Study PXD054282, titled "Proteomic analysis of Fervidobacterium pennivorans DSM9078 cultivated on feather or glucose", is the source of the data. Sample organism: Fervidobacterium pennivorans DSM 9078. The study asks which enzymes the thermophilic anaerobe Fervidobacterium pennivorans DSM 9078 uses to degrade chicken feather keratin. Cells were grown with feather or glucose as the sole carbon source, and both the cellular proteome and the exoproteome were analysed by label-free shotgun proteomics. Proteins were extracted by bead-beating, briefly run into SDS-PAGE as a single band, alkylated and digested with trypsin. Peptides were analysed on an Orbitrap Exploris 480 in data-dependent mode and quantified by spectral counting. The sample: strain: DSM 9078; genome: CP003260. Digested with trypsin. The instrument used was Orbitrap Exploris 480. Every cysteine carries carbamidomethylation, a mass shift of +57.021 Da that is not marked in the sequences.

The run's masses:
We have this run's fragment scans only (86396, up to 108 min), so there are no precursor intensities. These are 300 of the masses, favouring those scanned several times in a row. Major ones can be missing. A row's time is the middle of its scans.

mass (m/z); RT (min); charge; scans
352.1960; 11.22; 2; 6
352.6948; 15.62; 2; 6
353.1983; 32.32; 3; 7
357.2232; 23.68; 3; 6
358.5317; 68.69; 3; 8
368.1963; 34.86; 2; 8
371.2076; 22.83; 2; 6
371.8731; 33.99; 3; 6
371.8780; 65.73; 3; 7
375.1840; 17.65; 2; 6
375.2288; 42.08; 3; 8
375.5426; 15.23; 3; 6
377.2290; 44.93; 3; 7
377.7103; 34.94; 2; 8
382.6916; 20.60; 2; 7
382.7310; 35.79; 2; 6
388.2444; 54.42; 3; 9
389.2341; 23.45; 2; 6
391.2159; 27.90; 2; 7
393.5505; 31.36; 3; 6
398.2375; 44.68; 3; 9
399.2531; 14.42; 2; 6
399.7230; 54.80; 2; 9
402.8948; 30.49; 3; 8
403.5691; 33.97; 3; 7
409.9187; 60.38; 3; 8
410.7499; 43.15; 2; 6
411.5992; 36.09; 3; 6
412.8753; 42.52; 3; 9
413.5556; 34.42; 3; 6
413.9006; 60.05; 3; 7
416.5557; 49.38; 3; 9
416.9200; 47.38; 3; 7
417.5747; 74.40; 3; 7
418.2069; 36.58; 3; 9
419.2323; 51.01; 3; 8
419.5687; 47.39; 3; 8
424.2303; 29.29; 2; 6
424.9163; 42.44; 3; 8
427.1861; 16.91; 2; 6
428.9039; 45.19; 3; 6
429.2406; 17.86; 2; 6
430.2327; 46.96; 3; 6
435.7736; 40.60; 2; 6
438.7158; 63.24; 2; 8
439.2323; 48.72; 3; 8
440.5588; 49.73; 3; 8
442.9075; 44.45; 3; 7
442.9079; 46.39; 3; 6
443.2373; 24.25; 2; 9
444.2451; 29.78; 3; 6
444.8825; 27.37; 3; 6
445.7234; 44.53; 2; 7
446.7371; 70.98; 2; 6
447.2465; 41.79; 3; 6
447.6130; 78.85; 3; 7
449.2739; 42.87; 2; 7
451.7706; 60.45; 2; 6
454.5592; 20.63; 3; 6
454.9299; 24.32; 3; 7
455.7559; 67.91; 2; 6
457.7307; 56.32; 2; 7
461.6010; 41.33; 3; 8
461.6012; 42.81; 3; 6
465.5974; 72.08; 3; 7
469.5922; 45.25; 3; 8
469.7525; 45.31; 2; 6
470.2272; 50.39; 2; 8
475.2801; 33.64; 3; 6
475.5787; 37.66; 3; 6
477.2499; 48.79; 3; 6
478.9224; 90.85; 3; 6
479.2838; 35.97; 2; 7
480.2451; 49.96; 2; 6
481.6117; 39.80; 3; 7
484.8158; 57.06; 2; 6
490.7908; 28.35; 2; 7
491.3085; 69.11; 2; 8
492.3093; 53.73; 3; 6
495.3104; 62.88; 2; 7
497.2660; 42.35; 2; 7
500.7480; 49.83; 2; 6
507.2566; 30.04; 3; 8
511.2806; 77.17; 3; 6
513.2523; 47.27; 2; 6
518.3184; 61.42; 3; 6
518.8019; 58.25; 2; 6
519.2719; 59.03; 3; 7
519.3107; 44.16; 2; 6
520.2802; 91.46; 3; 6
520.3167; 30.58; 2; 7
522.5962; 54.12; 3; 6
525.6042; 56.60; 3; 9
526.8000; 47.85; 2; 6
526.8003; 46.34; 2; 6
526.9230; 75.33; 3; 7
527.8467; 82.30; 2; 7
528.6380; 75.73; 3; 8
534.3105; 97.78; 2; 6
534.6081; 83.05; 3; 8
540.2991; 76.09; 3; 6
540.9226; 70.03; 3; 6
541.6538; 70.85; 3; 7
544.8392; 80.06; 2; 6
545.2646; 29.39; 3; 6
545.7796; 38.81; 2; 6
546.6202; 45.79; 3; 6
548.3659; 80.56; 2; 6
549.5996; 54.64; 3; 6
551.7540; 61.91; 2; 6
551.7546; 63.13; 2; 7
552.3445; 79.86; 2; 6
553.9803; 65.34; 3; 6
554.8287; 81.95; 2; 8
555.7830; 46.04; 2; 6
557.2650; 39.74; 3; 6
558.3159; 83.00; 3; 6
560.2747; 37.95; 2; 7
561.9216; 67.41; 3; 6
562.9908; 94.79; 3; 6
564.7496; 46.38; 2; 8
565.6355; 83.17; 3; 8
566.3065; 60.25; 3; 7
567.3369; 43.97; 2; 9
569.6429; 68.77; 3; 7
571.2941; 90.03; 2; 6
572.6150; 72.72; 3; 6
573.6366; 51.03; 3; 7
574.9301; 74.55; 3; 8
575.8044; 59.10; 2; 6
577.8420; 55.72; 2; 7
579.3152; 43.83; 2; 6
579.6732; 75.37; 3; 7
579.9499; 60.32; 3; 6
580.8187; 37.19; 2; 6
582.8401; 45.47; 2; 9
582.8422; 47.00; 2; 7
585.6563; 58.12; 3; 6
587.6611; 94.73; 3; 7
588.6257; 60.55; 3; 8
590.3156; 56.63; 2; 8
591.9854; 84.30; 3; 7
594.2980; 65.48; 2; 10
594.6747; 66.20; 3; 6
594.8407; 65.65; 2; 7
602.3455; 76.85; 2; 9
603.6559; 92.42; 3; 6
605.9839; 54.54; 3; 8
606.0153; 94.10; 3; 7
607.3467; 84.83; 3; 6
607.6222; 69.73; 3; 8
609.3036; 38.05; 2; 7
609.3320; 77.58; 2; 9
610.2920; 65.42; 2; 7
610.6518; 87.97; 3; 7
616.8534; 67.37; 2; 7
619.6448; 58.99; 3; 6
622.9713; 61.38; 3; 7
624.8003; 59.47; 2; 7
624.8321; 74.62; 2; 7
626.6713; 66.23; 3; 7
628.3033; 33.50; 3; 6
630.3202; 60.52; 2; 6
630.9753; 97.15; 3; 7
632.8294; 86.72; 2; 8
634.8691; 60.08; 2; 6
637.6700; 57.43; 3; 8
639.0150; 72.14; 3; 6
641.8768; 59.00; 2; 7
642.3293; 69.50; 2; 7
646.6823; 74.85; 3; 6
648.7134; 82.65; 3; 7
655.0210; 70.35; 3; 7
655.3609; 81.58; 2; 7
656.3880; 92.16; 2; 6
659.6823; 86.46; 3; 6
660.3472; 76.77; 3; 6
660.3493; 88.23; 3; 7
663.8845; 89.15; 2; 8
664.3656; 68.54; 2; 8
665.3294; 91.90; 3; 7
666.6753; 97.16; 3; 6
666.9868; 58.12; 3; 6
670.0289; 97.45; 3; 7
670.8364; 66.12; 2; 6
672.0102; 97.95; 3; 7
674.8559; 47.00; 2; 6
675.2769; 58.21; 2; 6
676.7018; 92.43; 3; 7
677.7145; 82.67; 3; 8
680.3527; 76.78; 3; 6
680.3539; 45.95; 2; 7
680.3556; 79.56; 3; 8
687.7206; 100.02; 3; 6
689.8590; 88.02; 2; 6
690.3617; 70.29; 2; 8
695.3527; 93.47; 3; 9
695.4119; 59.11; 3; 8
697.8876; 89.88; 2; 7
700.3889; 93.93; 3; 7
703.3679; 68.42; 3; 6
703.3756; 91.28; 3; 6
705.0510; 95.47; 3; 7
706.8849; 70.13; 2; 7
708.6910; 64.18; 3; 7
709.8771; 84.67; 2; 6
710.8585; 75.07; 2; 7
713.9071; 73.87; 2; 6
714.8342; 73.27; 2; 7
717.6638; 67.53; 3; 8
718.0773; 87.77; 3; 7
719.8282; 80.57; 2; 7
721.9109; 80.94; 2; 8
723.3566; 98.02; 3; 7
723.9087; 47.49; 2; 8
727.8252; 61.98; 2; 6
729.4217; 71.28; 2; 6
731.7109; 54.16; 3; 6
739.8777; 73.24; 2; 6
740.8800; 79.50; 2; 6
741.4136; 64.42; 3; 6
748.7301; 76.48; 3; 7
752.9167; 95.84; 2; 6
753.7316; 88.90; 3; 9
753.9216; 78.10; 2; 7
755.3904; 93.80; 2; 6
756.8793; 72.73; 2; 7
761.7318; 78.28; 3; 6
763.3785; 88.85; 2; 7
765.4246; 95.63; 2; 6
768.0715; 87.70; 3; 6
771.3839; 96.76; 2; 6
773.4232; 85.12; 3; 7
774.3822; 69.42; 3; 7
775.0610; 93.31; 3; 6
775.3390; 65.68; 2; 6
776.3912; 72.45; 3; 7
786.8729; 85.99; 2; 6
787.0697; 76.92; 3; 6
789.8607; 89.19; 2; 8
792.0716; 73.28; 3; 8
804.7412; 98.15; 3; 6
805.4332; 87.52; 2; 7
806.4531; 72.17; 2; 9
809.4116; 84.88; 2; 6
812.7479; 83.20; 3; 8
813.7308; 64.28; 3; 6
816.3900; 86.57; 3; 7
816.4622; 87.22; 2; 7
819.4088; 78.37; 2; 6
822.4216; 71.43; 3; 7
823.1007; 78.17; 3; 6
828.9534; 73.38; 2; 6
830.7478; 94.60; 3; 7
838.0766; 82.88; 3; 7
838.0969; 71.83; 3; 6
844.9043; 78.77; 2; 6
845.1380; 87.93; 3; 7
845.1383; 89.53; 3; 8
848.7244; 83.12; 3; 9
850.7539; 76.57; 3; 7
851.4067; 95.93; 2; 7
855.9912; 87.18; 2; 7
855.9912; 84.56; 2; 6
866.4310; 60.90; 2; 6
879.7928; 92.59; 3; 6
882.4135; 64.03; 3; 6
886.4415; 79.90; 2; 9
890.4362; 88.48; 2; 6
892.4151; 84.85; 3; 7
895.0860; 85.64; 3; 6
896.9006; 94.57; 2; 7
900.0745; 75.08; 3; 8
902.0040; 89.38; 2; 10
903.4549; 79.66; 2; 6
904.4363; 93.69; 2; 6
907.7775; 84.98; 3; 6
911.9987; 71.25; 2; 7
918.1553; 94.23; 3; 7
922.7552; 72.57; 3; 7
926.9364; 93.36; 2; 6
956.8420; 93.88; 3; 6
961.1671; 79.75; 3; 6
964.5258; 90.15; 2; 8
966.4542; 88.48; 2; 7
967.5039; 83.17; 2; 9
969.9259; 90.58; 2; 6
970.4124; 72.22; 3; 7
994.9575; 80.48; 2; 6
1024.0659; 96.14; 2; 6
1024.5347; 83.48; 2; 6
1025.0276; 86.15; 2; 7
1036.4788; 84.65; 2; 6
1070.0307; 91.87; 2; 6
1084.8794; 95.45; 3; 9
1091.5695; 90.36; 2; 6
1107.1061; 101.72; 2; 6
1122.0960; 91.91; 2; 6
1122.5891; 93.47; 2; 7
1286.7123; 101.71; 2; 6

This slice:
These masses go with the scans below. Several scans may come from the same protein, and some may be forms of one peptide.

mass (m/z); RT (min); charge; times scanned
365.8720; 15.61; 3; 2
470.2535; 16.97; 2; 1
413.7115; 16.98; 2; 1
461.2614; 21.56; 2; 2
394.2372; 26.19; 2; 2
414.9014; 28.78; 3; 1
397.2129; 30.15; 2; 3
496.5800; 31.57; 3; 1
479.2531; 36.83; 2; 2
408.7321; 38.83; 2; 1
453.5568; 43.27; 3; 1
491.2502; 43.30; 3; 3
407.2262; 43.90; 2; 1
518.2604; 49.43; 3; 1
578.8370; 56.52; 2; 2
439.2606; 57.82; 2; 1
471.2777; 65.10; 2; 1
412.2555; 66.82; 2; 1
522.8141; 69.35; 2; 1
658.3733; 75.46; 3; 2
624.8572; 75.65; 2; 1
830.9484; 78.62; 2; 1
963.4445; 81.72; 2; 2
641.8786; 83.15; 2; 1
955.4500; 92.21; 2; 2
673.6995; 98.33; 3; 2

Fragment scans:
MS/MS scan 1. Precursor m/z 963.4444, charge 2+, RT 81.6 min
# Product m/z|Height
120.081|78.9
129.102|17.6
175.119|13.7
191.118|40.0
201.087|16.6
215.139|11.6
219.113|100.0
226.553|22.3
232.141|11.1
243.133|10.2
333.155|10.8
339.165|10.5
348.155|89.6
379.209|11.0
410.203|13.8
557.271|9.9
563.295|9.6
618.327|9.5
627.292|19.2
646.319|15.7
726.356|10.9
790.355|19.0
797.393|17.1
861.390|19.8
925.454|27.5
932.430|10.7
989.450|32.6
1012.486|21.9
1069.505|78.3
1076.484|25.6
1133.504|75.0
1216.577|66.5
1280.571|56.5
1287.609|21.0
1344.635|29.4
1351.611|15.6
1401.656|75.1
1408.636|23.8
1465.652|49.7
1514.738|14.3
Rank 1: FAELGGAFGSGAAYTM(+15.99)FGR
Posterior probability: 99%
From: Protein-export membrane protein SecG (Ferpe_1921, H9UEM7)
Identified fragments: 219.113: b2, 348.155: b3, 120.081: imm(F), 1069.505: y11-CH4SO, 1401.656: y15-CH4SO, 1133.504: y11, 1216.577: y12-CH4SO, 1280.571: y12, 1465.652: y15, 191.118: a2, 989.450: y9, 1344.635: y14-CH4SO, 925.454: y9-CH4SO, 1076.484: y10, 1408.636: y14, 1012.486: y10-CH4SO, 1287.609: y13-CH4SO, 861.390: y7, 627.292: y5, 790.355: y6, 797.393: y7-CH4SO, 201.087: internal AE, 646.319: b7, 1351.611: y13, 1514.738: y16-CH4SO, 175.119: y1, 215.139: internal EL-CO, 232.141: y2, 379.209: y3, 726.356: y6-CH4SO, 333.155: internal GGAF, 932.430: y8, 243.133: internal EL, 557.271: b6-H2O, 563.295: y5-CH4SO, 618.327: a7

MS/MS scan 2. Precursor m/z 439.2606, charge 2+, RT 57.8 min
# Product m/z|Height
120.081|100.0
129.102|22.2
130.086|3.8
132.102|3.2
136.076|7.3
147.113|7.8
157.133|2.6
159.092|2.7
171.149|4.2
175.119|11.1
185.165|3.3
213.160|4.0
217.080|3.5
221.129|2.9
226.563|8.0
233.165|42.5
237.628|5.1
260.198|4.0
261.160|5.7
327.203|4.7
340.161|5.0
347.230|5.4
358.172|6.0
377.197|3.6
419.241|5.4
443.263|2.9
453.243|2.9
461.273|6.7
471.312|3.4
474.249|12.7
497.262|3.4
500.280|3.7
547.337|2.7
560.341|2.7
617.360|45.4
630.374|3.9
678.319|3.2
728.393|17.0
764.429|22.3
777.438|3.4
Rank 1: LFGVNSLK
Posterior probability: 99%
From: DUF503 domain-containing protein (Ferpe_0963, H9UC30)
Identified fragments: 120.081: imm(F), 617.360: y6, 233.165: a2, 764.429: y7, 129.102: y1-H2O, 147.113: y1, 461.273: y4, 358.172: internal GVNS, 261.160: b2, 347.230: y3, 260.198: y2, 130.086: y1-NH3, 443.263: y4-H2O, 560.341: y5
Looks chimeric with: RLETLDIPAMR [z=3] - 175.119: y1, 377.197: y3, 474.249: y4, 500.280: b4, 728.393: b6

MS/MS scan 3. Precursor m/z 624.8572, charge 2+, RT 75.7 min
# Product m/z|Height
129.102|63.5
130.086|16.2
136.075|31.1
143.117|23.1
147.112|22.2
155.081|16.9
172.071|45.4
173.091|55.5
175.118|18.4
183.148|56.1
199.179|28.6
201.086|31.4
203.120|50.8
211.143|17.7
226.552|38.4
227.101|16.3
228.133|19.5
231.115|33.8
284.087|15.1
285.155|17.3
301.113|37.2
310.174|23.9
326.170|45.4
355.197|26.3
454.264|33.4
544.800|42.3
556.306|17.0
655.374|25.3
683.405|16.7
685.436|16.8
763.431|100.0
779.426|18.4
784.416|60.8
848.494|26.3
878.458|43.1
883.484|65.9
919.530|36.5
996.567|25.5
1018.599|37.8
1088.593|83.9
Rank 1: MVVAYGNILIR
Posterior probability: 85%
From: DUF503 domain-containing protein (Ferpe_0963, H9UC30)
Identified fragments: 203.120: a2, 1018.599: y9, 919.530: y8, 231.115: b2, 136.075: imm(Y), 848.494: y7, 175.118: y1, 685.436: y6

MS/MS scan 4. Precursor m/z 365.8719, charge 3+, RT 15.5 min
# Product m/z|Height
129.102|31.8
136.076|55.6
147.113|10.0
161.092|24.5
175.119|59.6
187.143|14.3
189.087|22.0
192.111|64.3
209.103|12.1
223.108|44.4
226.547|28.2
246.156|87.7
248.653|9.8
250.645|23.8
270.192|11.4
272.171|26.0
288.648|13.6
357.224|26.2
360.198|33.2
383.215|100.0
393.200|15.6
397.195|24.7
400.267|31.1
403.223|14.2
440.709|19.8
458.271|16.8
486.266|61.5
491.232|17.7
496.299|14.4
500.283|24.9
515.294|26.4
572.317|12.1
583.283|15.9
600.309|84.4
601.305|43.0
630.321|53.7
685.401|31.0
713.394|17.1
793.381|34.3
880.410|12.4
Rank 1: RLSENLHAR
Posterior probability: 99%
From: Dinitrogenase iron-molybdenum cofactor biosynthesis domain-containing protein (Ferpe_1872, H9UEH8)
Identified fragments: 383.215: y3, 246.156: y2, 600.309: b5, 192.111: y3^2, 486.266: b4, 175.119: y1, 360.198: parent-NH3^3, 685.401: a6, 357.224: b3, 713.394: b6, 458.271: a4, 583.283: b5-NH3, 496.299: y4, 209.103: internal HA, 572.317: a5, 270.192: b2, 248.653: y4^2
Looks chimeric with: ITSYDDKPR [z=3] - 272.171: y2, 400.267: y3, 515.294: y4, 630.321: y5, 793.381: y6, 880.410: y7

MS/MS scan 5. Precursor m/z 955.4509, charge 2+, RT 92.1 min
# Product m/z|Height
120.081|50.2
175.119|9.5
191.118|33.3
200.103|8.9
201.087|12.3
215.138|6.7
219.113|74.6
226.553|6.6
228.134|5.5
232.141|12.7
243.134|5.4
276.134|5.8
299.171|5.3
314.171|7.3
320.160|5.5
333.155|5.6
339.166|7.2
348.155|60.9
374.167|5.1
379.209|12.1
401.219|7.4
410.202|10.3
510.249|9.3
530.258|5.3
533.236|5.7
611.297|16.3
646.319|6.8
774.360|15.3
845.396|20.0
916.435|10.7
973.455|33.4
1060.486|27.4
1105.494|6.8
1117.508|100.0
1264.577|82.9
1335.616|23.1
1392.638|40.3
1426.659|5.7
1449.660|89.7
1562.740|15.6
Relative to scan 1, this peptide measures about 15.99 Da lighter. Shared peaks include scan 1's b2, b3, b7, y1, y2 and y3. Moved by the same mass: scan 1's y5 to 611.297, y6 to 774.360, y7 to 845.396, y8 to 916.435, y9 to 973.455.
Rank 1: FAELGGAFGSGAAYTMFGR
Posterior probability: 99%
From: Protein-export membrane protein SecG (Ferpe_1921, H9UEM7)
Identified fragments: 1117.508: y11, 1449.660: y15, 1264.577: y12, 219.113: b2, 348.155: b3, 120.081: imm(F), 1392.638: y14, 973.455: y9, 191.118: a2, 1060.486: y10, 1335.616: y13, 845.396: y7, 611.297: y5, 1562.740: y16, 774.360: y6, 232.141: y2, 201.087: internal AE, 379.209: y3, 916.435: y8, 175.119: y1, 510.249: y4, 200.103: internal GAA, 314.171: internal AEL, 646.319: b7, 215.138: internal EL-CO, 276.134: internal GAF, 333.155: internal GGAF, 228.134: internal LGG, 320.160: a3, 243.134: internal EL, 299.171: internal LGGA

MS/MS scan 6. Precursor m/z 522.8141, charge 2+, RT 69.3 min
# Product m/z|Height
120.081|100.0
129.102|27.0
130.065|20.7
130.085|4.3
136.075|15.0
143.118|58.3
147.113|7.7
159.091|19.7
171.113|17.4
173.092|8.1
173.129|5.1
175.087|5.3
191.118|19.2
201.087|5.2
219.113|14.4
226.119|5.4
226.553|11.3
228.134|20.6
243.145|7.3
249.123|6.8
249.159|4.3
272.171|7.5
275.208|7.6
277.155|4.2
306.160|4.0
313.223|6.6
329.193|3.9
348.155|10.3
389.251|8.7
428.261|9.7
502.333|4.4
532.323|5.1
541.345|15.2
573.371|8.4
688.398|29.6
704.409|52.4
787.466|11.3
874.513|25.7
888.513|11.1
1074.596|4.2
Rank 1: GIGIYLVRPG
Posterior probability: 99%
From: Dinitrogenase iron-molybdenum cofactor biosynthesis domain-containing protein (Ferpe_1872, H9UEH8)
Identified fragments: 143.118: a2, 704.409: y6, 874.513: y8, 228.134: b3, 171.113: b2, 541.345: y5, 136.075: imm(Y), 428.261: y4, 173.092: y2, 532.323: internal YLVR, 329.193: y3

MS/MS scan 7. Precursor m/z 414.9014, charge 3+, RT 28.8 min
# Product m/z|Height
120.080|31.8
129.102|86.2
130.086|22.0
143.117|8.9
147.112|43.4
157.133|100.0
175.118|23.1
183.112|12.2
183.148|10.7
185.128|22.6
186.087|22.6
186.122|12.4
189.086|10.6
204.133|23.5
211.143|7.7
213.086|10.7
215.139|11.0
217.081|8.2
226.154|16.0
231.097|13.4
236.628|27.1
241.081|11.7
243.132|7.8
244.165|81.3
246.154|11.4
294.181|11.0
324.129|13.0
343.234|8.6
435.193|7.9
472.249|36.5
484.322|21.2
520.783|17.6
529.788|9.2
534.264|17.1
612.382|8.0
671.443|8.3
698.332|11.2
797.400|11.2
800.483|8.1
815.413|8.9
Rank 1: ALEEESKIVPK
Posterior probability: 99%
From: Transglycosylase SLT domain-containing protein (Ferpe_0317, H9UAB5)
Identified fragments: 157.133: a2, 129.102: y1-H2O, 244.165: y2, 147.112: y1, 185.128: b2, 130.086: y1-NH3, 520.783: y9-H2O^2, 226.154: y2-H2O, 529.788: y9^2, 343.234: y3, 671.443: y6, 800.483: y7

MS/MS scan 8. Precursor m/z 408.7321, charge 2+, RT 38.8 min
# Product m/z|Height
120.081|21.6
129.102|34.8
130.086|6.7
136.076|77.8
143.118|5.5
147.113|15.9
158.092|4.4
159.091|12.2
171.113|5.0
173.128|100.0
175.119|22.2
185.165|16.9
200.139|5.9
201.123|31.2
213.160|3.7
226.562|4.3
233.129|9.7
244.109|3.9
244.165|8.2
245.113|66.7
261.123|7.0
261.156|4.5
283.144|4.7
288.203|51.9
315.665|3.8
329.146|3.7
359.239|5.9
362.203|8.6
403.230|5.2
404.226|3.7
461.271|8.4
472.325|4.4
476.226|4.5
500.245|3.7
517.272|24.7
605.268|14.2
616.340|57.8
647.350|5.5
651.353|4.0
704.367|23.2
Rank 1: SLVNDLR
Posterior probability: 99%
From: DUF503 domain-containing protein (Ferpe_0963, H9UC30)
Identified fragments: 173.128: a2, 616.340: y5, 288.203: y2, 201.123: b2, 517.272: y4, 175.119: y1, 185.165: internal LV-CO, 403.230: y3, 158.092: y1-NH3, 500.245: y4-NH3, 329.146: internal VND, 213.160: internal LV

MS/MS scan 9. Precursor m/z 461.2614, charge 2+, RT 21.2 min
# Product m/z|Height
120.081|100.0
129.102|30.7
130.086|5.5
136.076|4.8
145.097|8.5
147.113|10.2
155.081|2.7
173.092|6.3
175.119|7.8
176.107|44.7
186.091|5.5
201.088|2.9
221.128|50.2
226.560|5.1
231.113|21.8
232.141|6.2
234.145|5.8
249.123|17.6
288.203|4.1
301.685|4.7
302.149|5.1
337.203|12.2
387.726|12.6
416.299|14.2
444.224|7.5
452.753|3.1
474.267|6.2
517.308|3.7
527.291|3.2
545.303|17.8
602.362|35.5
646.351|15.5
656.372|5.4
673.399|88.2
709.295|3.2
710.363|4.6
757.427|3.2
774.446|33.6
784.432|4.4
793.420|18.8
Rank 1: FTAGELRK
Posterior probability: 99%
From: Dinitrogenase iron-molybdenum cofactor biosynthesis domain-containing protein (Ferpe_1872, H9UEH8)
Identified fragments: 120.081: imm(F), 673.399: y6, 221.128: a2, 602.362: y5, 774.446: y7, 129.102: y1-H2O, 231.113: b2-H2O, 249.123: b2, 416.299: y3, 387.726: y7^2, 337.203: y6^2, 147.113: y1, 145.097: internal TA-CO, 173.092: internal TA, 130.086: y1-NH3, 656.372: y6-NH3, 302.149: b3-H2O, 301.685: y5^2, 452.753: parent-NH3^2, 155.081: internal TA-H2O

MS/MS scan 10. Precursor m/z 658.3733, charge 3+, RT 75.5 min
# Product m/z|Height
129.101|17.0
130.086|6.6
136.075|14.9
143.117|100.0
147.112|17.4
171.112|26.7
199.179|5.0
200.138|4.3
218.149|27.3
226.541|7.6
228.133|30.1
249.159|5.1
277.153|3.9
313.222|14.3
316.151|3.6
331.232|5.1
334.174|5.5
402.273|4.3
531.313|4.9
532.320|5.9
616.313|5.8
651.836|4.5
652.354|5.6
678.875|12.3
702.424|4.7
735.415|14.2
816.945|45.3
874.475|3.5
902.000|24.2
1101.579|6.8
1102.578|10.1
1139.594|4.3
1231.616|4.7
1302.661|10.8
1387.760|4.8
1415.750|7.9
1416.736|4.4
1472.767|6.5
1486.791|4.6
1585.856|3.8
Relative to scan 6, the neutral mass is about 928.48 Da heavier. Recurring here: scan 6's b2 and b3. Shifted by that mass: scan 6's y2 to 1101.579 (y11 here).
Rank 1: GIGIYLVRPGTSIDEAIAK
Posterior probability: 99%
From: Dinitrogenase iron-molybdenum cofactor biosynthesis domain-containing protein (Ferpe_1872, H9UEH8)
Identified fragments: 143.117: a2, 816.945: y15^2, 228.133: b3, 218.149: y2, 171.112: b2, 902.000: y17^2, 147.112: y1, 129.101: y1-H2O, 136.075: imm(Y), 313.222: y3-H2O, 735.415: y14^2, 678.875: y13^2, 1101.579: y11, 130.086: y1-NH3, 532.320: internal YLVR, 334.174: internal GIY, 249.159: internal IY-CO, 331.232: y3, 531.313: y5, 200.138: a3, 402.273: y4, 277.153: internal IY, 316.151: internal SID

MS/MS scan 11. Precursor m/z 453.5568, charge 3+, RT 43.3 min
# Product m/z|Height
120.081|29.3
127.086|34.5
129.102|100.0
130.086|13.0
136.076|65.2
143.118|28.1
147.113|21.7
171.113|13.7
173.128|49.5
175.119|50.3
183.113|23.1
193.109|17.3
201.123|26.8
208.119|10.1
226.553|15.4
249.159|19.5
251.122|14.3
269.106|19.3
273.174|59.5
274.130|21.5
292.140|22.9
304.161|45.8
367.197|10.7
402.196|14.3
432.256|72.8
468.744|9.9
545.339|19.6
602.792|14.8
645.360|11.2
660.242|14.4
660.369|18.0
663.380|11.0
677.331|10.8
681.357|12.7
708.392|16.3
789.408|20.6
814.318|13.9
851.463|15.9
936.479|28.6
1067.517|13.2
Rank 1: GPHMFEDLKER
Posterior probability: 99%
From: Dinitrogenase iron-molybdenum cofactor biosynthesis domain-containing protein (Ferpe_1872, H9UEH8)
Identified fragments: 432.256: y3, 273.174: y4^2, 175.119: y1, 304.161: y2, 127.086: a2, 120.081: imm(F), 936.479: y7, 292.140: b3, 274.130: b3-H2O, 789.408: y6, 545.339: y4, 269.106: internal HM, 660.369: y5, 602.792: y9^2, 402.196: y9^3, 814.318: b7, 1067.517: y8, 208.119: y3-NH3^2, 468.744: y7^2

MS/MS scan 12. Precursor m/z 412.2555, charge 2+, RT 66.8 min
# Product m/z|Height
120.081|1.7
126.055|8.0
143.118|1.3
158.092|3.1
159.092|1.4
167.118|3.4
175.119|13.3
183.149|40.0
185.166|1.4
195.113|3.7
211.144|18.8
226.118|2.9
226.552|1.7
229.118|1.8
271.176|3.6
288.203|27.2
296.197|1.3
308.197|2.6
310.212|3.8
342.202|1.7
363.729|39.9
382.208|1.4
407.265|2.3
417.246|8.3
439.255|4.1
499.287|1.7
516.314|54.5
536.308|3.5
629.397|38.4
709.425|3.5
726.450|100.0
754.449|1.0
Rank 1: (-17.03)-QLLTPLR
Posterior probability: 40%
From: Beta-galactosidase (lacZ, P00722, Escherichia coli), if the peptide is right
Identified fragments: 288.203: y2, 175.119: y1, 439.255: b4, 310.212: a3, 271.176: y2-NH3, 536.308: b5, 158.092: y1-NH3

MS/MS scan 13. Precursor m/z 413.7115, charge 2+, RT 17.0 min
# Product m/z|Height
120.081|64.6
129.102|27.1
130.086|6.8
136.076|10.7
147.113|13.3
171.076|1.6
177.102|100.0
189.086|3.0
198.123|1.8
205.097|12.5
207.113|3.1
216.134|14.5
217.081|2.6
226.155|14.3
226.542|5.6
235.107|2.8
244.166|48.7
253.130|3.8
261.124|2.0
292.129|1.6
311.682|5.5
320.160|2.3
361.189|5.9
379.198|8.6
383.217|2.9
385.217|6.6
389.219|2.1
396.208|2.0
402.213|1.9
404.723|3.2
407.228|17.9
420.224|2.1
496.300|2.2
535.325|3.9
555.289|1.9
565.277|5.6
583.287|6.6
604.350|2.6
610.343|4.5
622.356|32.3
Rank 1: SENLHAR
Posterior probability: 40%
From: Dinitrogenase iron-molybdenum cofactor biosynthesis domain-containing protein (Ferpe_1872, H9UEH8), if the peptide is right
Identified fragments: 361.189: y6-H2O^2, 610.343: y5, 189.086: a2, 383.217: y3, 217.081: b2, 496.300: y4

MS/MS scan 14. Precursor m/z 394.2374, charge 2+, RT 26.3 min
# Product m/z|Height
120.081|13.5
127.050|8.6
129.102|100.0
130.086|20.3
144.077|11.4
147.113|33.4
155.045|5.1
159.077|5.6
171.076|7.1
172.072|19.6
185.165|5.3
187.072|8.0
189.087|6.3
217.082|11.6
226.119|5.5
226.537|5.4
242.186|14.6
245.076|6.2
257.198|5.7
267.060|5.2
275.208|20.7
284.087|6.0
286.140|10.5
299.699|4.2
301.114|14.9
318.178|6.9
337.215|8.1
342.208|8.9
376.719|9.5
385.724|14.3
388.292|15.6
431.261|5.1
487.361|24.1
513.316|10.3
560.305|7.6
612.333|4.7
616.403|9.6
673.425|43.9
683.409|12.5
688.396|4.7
Rank 1: no peptide assigned

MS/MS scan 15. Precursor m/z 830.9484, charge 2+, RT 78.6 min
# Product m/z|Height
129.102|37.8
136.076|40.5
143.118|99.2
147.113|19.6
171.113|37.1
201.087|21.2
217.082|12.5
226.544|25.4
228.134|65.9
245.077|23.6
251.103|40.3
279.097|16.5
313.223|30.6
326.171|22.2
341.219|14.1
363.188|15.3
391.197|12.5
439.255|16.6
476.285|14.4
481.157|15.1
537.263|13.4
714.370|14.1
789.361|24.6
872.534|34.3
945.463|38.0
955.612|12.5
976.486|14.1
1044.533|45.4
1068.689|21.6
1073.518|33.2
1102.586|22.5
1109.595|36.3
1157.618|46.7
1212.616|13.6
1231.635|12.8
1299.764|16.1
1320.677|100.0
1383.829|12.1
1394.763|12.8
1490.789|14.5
Relative to scan 10, the neutral mass is about 312.22 Da lighter. The peaks in common include scan 10's b2 and b3. Shifted by that mass: that scan's y11 to 789.361 (y8 here).
Rank 1: GIGIYLVRPGTSIDEA
Posterior probability: 90%
From: Dinitrogenase iron-molybdenum cofactor biosynthesis domain-containing protein (Ferpe_1872, H9UEH8)
Identified fragments: 1320.677: y12, 143.118: a2, 228.134: b3, 1157.618: y11, 1044.533: y10, 136.076: imm(Y), 945.463: y9, 171.113: b2, 872.534: b8, 313.223: a4, 789.361: y8, 245.077: internal DE, 201.087: y2-H2O, 1490.789: y14, 341.219: b4, 217.082: internal DE-CO

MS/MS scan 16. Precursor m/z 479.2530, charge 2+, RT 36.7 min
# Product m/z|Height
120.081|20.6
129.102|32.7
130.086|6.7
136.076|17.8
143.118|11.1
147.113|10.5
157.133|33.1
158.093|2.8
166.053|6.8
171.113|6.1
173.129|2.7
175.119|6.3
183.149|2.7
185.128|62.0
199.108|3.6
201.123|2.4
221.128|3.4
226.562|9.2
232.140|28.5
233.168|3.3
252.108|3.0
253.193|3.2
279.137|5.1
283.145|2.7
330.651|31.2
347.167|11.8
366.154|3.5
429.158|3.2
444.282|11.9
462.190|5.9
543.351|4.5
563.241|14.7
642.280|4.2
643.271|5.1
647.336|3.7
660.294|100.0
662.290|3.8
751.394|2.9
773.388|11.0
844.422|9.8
Rank 1: IAIPTDDGR
Posterior probability: 99%
From: Dinitrogenase iron-molybdenum cofactor biosynthesis domain-containing protein (Ferpe_1872, H9UEH8)
Identified fragments: 660.294: y6, 185.128: b2, 157.133: a2, 330.651: y6^2, 232.140: y2, 563.241: y5, 347.167: y3, 844.422: y8, 175.119: y1, 171.113: internal PT-CO, 462.190: y4, 643.271: y6-NH3, 642.280: y6-H2O, 199.108: internal PT, 429.158: internal PTDD, 158.093: y1-NH3

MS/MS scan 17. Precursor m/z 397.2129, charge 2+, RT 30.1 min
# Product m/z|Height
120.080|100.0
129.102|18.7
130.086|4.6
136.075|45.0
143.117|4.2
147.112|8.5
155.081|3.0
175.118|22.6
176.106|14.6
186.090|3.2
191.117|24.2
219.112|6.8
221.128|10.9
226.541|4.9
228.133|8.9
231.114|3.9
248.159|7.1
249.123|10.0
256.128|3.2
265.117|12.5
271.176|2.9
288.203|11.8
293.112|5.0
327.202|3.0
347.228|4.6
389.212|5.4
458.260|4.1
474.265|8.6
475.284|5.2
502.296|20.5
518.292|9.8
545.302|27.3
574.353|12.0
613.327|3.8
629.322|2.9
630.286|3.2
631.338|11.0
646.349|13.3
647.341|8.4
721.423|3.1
Against scan 9, the neutral mass is about 128.10 Da lighter. Shared peaks include that scan's b2. Shifted by that mass: that scan's y3 to 288.203 (y2 here), y5 to 474.265 (y4 here), y6 to 545.302 (y5 here), y7 to 646.349 (y6 here).
Rank 1: FTAGELR
Posterior probability: 99%
From: Dinitrogenase iron-molybdenum cofactor biosynthesis domain-containing protein (Ferpe_1872, H9UEH8)
Identified fragments: 120.080: imm(F), 545.302: y5, 175.118: y1, 646.349: y6, 288.203: y2, 221.128: a2, 249.123: b2, 474.265: y4, 231.114: b2-H2O, 629.322: y6-NH3, 271.176: y2-NH3

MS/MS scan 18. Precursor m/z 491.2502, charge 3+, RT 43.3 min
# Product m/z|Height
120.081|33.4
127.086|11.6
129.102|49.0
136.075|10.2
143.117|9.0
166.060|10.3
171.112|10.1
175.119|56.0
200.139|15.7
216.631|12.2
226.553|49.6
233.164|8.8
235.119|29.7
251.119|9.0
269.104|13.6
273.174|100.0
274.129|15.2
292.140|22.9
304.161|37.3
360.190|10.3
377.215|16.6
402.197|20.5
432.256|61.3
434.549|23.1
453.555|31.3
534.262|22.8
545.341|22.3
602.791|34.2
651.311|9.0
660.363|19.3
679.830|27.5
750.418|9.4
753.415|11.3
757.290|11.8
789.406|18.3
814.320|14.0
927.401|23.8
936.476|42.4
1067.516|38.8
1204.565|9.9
Against scan 11, this peptide measures about 113.08 Da heavier. Recurring here: that scan's y4, y4^2, y5, y6, y7, y8, y9^2 and y9^3. Moved by the same mass: that scan's b7 to 927.401 (b8 here).
Rank 1: IGPHMFEDLKER
Posterior probability: 99%
From: Dinitrogenase iron-molybdenum cofactor biosynthesis domain-containing protein (Ferpe_1872, H9UEH8)
Identified fragments: 273.174: y4^2, 432.256: y3, 175.119: y1, 936.476: y7, 1067.516: y8, 304.161: y2, 602.791: y9^2, 120.081: imm(F), 453.555: y11^3, 235.119: internal PH, 679.830: y11^2, 927.401: b8, 434.549: y10^3, 292.140: internal GPH, 534.262: y8^2, 545.341: y4, 402.197: y9^3, 660.363: y5, 789.406: y6, 269.104: internal HM, 216.631: y3^2, 757.290: internal PHMFED, 171.112: b2, 1204.565: y9, 651.311: y10^2, 143.117: a2

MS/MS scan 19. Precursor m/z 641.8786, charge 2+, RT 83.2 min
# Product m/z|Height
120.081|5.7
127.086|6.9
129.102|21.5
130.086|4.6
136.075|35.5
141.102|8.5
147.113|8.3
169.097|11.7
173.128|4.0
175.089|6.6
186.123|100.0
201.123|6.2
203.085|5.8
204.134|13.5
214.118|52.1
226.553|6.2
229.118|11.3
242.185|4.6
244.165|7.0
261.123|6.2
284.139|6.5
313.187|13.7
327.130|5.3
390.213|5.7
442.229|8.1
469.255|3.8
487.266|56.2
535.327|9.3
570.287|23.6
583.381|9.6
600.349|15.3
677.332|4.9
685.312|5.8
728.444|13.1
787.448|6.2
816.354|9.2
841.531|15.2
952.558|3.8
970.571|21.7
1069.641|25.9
Rank 1: VTLRLNVENPK
Posterior probability: 65%
From: Beta-galactosidase (lacZ, P00722, Escherichia coli), if the peptide is right
Identified fragments: 129.102: y1-H2O, 583.381: b5, 147.113: y1, 244.165: y2, 201.123: b2, 130.086: y1-NH3, 173.128: a2

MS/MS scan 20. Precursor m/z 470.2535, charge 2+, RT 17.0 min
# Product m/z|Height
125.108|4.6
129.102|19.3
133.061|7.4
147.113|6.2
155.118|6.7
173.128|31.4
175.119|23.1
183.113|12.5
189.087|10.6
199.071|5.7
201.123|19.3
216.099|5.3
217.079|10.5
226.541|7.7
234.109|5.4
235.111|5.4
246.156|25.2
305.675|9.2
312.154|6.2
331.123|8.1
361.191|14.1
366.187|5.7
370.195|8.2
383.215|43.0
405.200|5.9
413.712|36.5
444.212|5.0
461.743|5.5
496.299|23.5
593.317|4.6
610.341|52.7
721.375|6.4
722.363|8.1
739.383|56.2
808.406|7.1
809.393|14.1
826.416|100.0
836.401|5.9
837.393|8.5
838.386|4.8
Compared with scan 4, this peptide measures about 156.10 Da lighter. Shared peaks include scan 4's y1, y2, y3 and y4. Shifted by that mass: scan 4's b3 to 201.123 (b2 here), b5 to 444.212 (b4 here).
Rank 1: LSENLHAR
Posterior probability: 99%
From: Dinitrogenase iron-molybdenum cofactor biosynthesis domain-containing protein (Ferpe_1872, H9UEH8)
Identified fragments: 826.416: y7, 739.383: y6, 610.341: y5, 383.215: y3, 413.712: y7^2, 173.128: a2, 246.156: y2, 496.299: y4, 175.119: y1, 201.123: b2, 809.393: y7-NH3, 361.191: y6-H2O^2, 183.113: b2-H2O, 305.675: y5^2, 370.195: y6^2, 331.123: internal SEN, 722.363: y6-NH3, 808.406: y7-H2O, 721.375: y6-H2O, 312.154: b3-H2O, 405.200: y7-NH3^2, 366.187: y3-NH3, 461.743: parent-NH3^2, 444.212: b4, 593.317: y5-NH3

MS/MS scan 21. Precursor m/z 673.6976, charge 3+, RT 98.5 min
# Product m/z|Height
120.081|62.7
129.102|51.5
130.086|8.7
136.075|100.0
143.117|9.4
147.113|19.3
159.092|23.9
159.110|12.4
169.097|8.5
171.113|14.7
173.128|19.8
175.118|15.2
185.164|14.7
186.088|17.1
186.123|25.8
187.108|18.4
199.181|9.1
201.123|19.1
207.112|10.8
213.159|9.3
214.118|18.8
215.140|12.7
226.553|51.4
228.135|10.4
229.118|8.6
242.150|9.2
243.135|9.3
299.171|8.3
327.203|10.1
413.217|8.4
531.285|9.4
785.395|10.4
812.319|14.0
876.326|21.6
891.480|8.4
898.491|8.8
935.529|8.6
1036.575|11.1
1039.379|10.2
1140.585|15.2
Rank 1: none found

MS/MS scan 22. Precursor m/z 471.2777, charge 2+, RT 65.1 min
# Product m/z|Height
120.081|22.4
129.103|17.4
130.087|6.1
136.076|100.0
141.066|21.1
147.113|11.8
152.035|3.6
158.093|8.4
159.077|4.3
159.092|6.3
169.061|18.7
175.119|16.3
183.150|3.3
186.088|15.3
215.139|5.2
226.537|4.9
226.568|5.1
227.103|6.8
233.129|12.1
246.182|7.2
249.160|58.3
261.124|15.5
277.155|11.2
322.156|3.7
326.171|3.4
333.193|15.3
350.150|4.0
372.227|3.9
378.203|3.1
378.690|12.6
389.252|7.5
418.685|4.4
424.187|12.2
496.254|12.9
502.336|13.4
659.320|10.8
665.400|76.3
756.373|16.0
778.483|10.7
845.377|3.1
Rank 1: YIYLTLR
Posterior probability: 99%
From: Transglycosylase SLT domain-containing protein (Ferpe_0317, H9UAB5)
Identified fragments: 136.076: imm(Y), 665.400: y5, 249.160: a2, 175.119: y1, 502.336: y4, 277.155: b2, 778.483: y6, 158.093: y1-NH3, 389.252: y3, 215.139: internal LT, 372.227: y3-NH3, 378.203: internal YLT

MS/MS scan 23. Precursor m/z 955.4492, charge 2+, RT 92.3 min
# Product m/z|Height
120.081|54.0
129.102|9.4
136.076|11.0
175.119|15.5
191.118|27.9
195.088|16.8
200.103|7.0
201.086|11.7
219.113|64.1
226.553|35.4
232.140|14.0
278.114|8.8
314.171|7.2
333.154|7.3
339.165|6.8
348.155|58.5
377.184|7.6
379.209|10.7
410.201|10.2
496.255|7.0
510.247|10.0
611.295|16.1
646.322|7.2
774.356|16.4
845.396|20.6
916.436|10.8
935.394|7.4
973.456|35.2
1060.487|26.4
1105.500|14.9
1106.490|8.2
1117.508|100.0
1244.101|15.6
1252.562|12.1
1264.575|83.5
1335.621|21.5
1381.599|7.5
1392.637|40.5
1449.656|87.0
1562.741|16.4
Same precursor as scan 5 and at about the same time. The peaks in common include that scan's y9, y10, y11, y12, y13, y14, y15 and y16.
Rank 1: FAELGGAFGSGAAYTMFGR
Posterior probability: 99%
From: Protein-export membrane protein SecG (Ferpe_1921, H9UEM7)
Identified fragments: 1117.508: y11, 1449.656: y15, 1264.575: y12, 219.113: b2, 348.155: b3, 120.081: imm(F), 1392.637: y14, 973.456: y9, 191.118: a2, 1060.487: y10, 1335.621: y13, 845.396: y7, 1562.741: y16, 774.356: y6, 611.295: y5, 175.119: y1, 232.140: y2, 201.086: internal AE, 136.076: imm(Y), 916.436: y8, 379.209: y3, 510.247: y4, 333.154: internal GGAF, 646.322: b7, 314.171: internal AEL, 200.103: internal GAA

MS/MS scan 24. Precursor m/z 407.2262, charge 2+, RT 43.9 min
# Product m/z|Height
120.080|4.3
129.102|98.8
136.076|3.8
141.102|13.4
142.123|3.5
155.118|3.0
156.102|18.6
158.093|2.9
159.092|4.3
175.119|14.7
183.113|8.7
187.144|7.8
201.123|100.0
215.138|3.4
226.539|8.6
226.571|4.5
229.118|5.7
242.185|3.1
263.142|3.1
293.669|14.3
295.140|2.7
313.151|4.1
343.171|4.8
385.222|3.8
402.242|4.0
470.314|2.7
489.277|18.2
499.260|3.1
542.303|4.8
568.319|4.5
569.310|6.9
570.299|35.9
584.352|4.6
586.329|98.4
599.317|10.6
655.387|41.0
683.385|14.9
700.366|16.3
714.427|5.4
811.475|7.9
Rank 1: LNVENPK
Posterior probability: 75%
From: Beta-galactosidase (lacZ, P00722, Escherichia coli), if the peptide is right
Identified fragments: 129.102: y1-H2O, 586.329: y5, 570.299: b5, 700.366: y6, 293.669: y5^2, 568.319: y5-H2O

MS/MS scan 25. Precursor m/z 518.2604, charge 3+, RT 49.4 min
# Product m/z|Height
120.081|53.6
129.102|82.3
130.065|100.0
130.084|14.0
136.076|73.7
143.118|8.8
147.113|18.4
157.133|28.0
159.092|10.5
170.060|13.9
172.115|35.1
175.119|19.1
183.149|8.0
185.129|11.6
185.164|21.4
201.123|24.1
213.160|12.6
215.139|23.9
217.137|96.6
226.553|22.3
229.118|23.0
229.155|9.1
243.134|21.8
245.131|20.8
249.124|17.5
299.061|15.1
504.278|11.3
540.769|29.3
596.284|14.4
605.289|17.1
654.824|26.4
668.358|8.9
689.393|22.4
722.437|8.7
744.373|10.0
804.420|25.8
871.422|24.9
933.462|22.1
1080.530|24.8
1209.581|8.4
Rank 1: MIVEFEDGKEISR
Posterior probability: 99%
From: Dinitrogenase iron-molybdenum cofactor biosynthesis domain-containing protein (Ferpe_1872, H9UEH8)
Identified fragments: 217.137: a2, 120.081: imm(F), 540.769: y9^2, 654.824: y11^2, 804.420: y7, 1080.530: y9, 689.393: y6, 933.462: y8, 245.131: b2, 175.119: y1, 605.289: y10^2, 596.284: y10-H2O^2, 504.278: y4, 1209.581: y10

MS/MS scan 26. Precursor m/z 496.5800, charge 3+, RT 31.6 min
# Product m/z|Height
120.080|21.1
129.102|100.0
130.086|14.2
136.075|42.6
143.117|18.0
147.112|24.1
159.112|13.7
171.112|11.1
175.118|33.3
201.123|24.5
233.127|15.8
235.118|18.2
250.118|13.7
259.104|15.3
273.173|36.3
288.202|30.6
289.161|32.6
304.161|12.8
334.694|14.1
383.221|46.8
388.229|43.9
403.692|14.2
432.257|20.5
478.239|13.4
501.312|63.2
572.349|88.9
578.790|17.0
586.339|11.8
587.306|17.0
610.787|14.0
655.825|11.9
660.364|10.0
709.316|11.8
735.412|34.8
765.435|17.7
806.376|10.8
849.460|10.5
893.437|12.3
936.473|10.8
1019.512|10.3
Compared with scan 18, the neutral mass is about 15.99 Da heavier. Shared peaks include that scan's b2, y1, y2, y3, y4^2, y5 and y7. Shifted by that mass, divided by the ion's charge: that scan's y9^2 to 610.787.
Rank 1: IGPHM(+15.99)FEDLKER
Posterior probability: 99%
From: Dinitrogenase iron-molybdenum cofactor biosynthesis domain-containing protein (Ferpe_1872, H9UEH8)
Identified fragments: 273.173: y4^2, 175.118: y1, 120.080: imm(F), 432.257: y3, 143.117: a2, 578.790: y9-CH4SO^2, 610.787: y9^2, 304.161: y2, 171.112: b2, 936.473: y7, 1019.512: y8-CH4SO, 660.364: y5
Looks chimeric with: GSNYALVGGR [z=2] - 259.104: b3, 289.161: y3, 388.229: y4, 501.312: y5, 572.349: y6, 735.412: y7, 849.460: y8

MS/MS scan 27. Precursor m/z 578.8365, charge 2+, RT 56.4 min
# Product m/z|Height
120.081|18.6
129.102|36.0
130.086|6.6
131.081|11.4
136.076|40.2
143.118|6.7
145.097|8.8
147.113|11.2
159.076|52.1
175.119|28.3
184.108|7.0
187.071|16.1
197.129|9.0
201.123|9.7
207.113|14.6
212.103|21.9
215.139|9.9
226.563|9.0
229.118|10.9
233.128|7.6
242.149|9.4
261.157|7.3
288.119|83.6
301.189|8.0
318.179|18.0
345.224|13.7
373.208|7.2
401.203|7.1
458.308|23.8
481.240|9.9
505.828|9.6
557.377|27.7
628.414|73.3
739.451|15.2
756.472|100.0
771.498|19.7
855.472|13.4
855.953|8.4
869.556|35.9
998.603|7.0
Rank 1: TGEIQAVIAVR
Posterior probability: 99%
From: Dinitrogenase iron-molybdenum cofactor biosynthesis domain-containing protein (Ferpe_1872, H9UEH8)
Identified fragments: 756.472: y7, 288.119: b3, 628.414: y6, 159.076: b2, 869.556: y8, 175.119: y1, 557.377: y5, 458.308: y4, 187.071: internal GE, 739.451: y7-NH3, 345.224: y3, 131.081: a2, 242.149: internal IQ, 373.208: a4, 401.203: b4, 998.603: y9

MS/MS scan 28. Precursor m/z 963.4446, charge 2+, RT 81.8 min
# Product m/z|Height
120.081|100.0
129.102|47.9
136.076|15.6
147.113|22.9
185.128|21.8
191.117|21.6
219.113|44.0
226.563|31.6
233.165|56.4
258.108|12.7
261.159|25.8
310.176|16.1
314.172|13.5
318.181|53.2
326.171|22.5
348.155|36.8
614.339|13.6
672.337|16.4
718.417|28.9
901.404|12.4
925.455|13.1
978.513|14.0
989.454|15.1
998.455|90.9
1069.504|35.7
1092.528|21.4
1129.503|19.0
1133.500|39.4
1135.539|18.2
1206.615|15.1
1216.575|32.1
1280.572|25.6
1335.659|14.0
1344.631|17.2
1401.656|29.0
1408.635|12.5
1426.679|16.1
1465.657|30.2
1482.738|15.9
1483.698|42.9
Same precursor as scan 1 and at about the same time. The peaks in common include that scan's b2, b3, y9, y11, y12, y14 and y15.
Rank 1: FAELGGAFGSGAAYTM(+15.99)FGR
Posterior probability: 90%
From: Protein-export membrane protein SecG (Ferpe_1921, H9UEM7)
Identified fragments: 120.081: imm(F), 219.113: b2, 1133.500: y11, 348.155: b3, 1069.504: y11-CH4SO, 1216.575: y12-CH4SO, 1465.657: y15, 1401.656: y15-CH4SO, 1280.572: y12, 191.117: a2, 1344.631: y14-CH4SO, 136.076: imm(Y), 989.454: y9, 314.172: internal AEL, 925.455: y9-CH4SO, 1408.635: y14
Looks chimeric with: FLGMGISGGSEGALKGPSLMPGGDYQAYK [z=3] - 147.113: y1, 261.159: b2, 310.176: y2, 318.181: b3, 672.337: y5, 901.404: y8, 998.455: y9, 1129.503: y10

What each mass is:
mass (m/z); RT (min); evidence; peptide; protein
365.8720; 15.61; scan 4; RLSENLHAR; Dinitrogenase iron-molybdenum cofactor biosynthesis domain-containing protein (H9UEH8)
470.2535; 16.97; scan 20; LSENLHAR; Dinitrogenase iron-molybdenum cofactor biosynthesis domain-containing protein (H9UEH8)
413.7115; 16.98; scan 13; SENLHAR (only a guess); Dinitrogenase iron-molybdenum cofactor biosynthesis domain-containing protein (H9UEH8), if the peptide is right
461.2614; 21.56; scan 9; FTAGELRK; Dinitrogenase iron-molybdenum cofactor biosynthesis domain-containing protein (H9UEH8)
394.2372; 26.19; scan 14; unknown; -
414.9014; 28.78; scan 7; ALEEESKIVPK; Transglycosylase SLT domain-containing protein (H9UAB5)
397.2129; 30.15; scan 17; FTAGELR; Dinitrogenase iron-molybdenum cofactor biosynthesis domain-containing protein (H9UEH8)
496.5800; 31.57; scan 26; IGPHM(+15.99)FEDLKER; Dinitrogenase iron-molybdenum cofactor biosynthesis domain-containing protein (H9UEH8)
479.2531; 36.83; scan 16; IAIPTDDGR; Dinitrogenase iron-molybdenum cofactor biosynthesis domain-containing protein (H9UEH8)
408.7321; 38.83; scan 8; SLVNDLR; DUF503 domain-containing protein (H9UC30)
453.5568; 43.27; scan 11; GPHMFEDLKER; Dinitrogenase iron-molybdenum cofactor biosynthesis domain-containing protein (H9UEH8)
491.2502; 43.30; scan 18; IGPHMFEDLKER; Dinitrogenase iron-molybdenum cofactor biosynthesis domain-containing protein (H9UEH8)
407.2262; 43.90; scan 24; LNVENPK (uncertain); lacZ, if the peptide is right
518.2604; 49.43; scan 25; MIVEFEDGKEISR; Dinitrogenase iron-molybdenum cofactor biosynthesis domain-containing protein (H9UEH8)
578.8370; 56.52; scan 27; TGEIQAVIAVR; Dinitrogenase iron-molybdenum cofactor biosynthesis domain-containing protein (H9UEH8)
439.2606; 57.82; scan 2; LFGVNSLK; DUF503 domain-containing protein (H9UC30)
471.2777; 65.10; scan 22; YIYLTLR; Transglycosylase SLT domain-containing protein (H9UAB5)
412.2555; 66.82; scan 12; (-17.03)-QLLTPLR (only a guess); lacZ, if the peptide is right
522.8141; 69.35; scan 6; GIGIYLVRPG; Dinitrogenase iron-molybdenum cofactor biosynthesis domain-containing protein (H9UEH8)
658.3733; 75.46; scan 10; GIGIYLVRPGTSIDEAIAK; Dinitrogenase iron-molybdenum cofactor biosynthesis domain-containing protein (H9UEH8)
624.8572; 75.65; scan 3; MVVAYGNILIR; DUF503 domain-containing protein (H9UC30)
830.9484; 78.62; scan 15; GIGIYLVRPGTSIDEA; Dinitrogenase iron-molybdenum cofactor biosynthesis domain-containing protein (H9UEH8)
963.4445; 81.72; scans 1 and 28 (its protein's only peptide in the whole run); FAELGGAFGSGAAYTM(+15.99)FGR; Protein-export membrane protein SecG (H9UEM7) (rests on one peptide)
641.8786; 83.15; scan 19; VTLRLNVENPK (uncertain); lacZ, if the peptide is right
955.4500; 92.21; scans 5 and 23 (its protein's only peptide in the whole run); FAELGGAFGSGAAYTMFGR; Protein-export membrane protein SecG (H9UEM7) (rests on one peptide)
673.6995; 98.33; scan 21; unknown; -

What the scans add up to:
- Scans 2, 3 and 8: 3 peptides of DUF503 domain-containing protein (Ferpe_0963, H9UC30). These scans cover residues 7-25 and 33-39 of its 99 residues.
- Scans 4, 6, 9, 10, 11, 15, 16, 17, 18, 20, 25, 26 and 27: 12 peptides of Dinitrogenase iron-molybdenum cofactor biosynthesis domain-containing protein (Ferpe_1872, H9UEH8). These scans cover residues 3-11, 24-45 and 95-144 of its 149 residues. Scan 13 may belong here too.
- Scans 7 and 22: 2 peptides of Transglycosylase SLT domain-containing protein (Ferpe_0317, H9UAB5). These scans cover residues 52-62 and 137-143 of its 195 residues.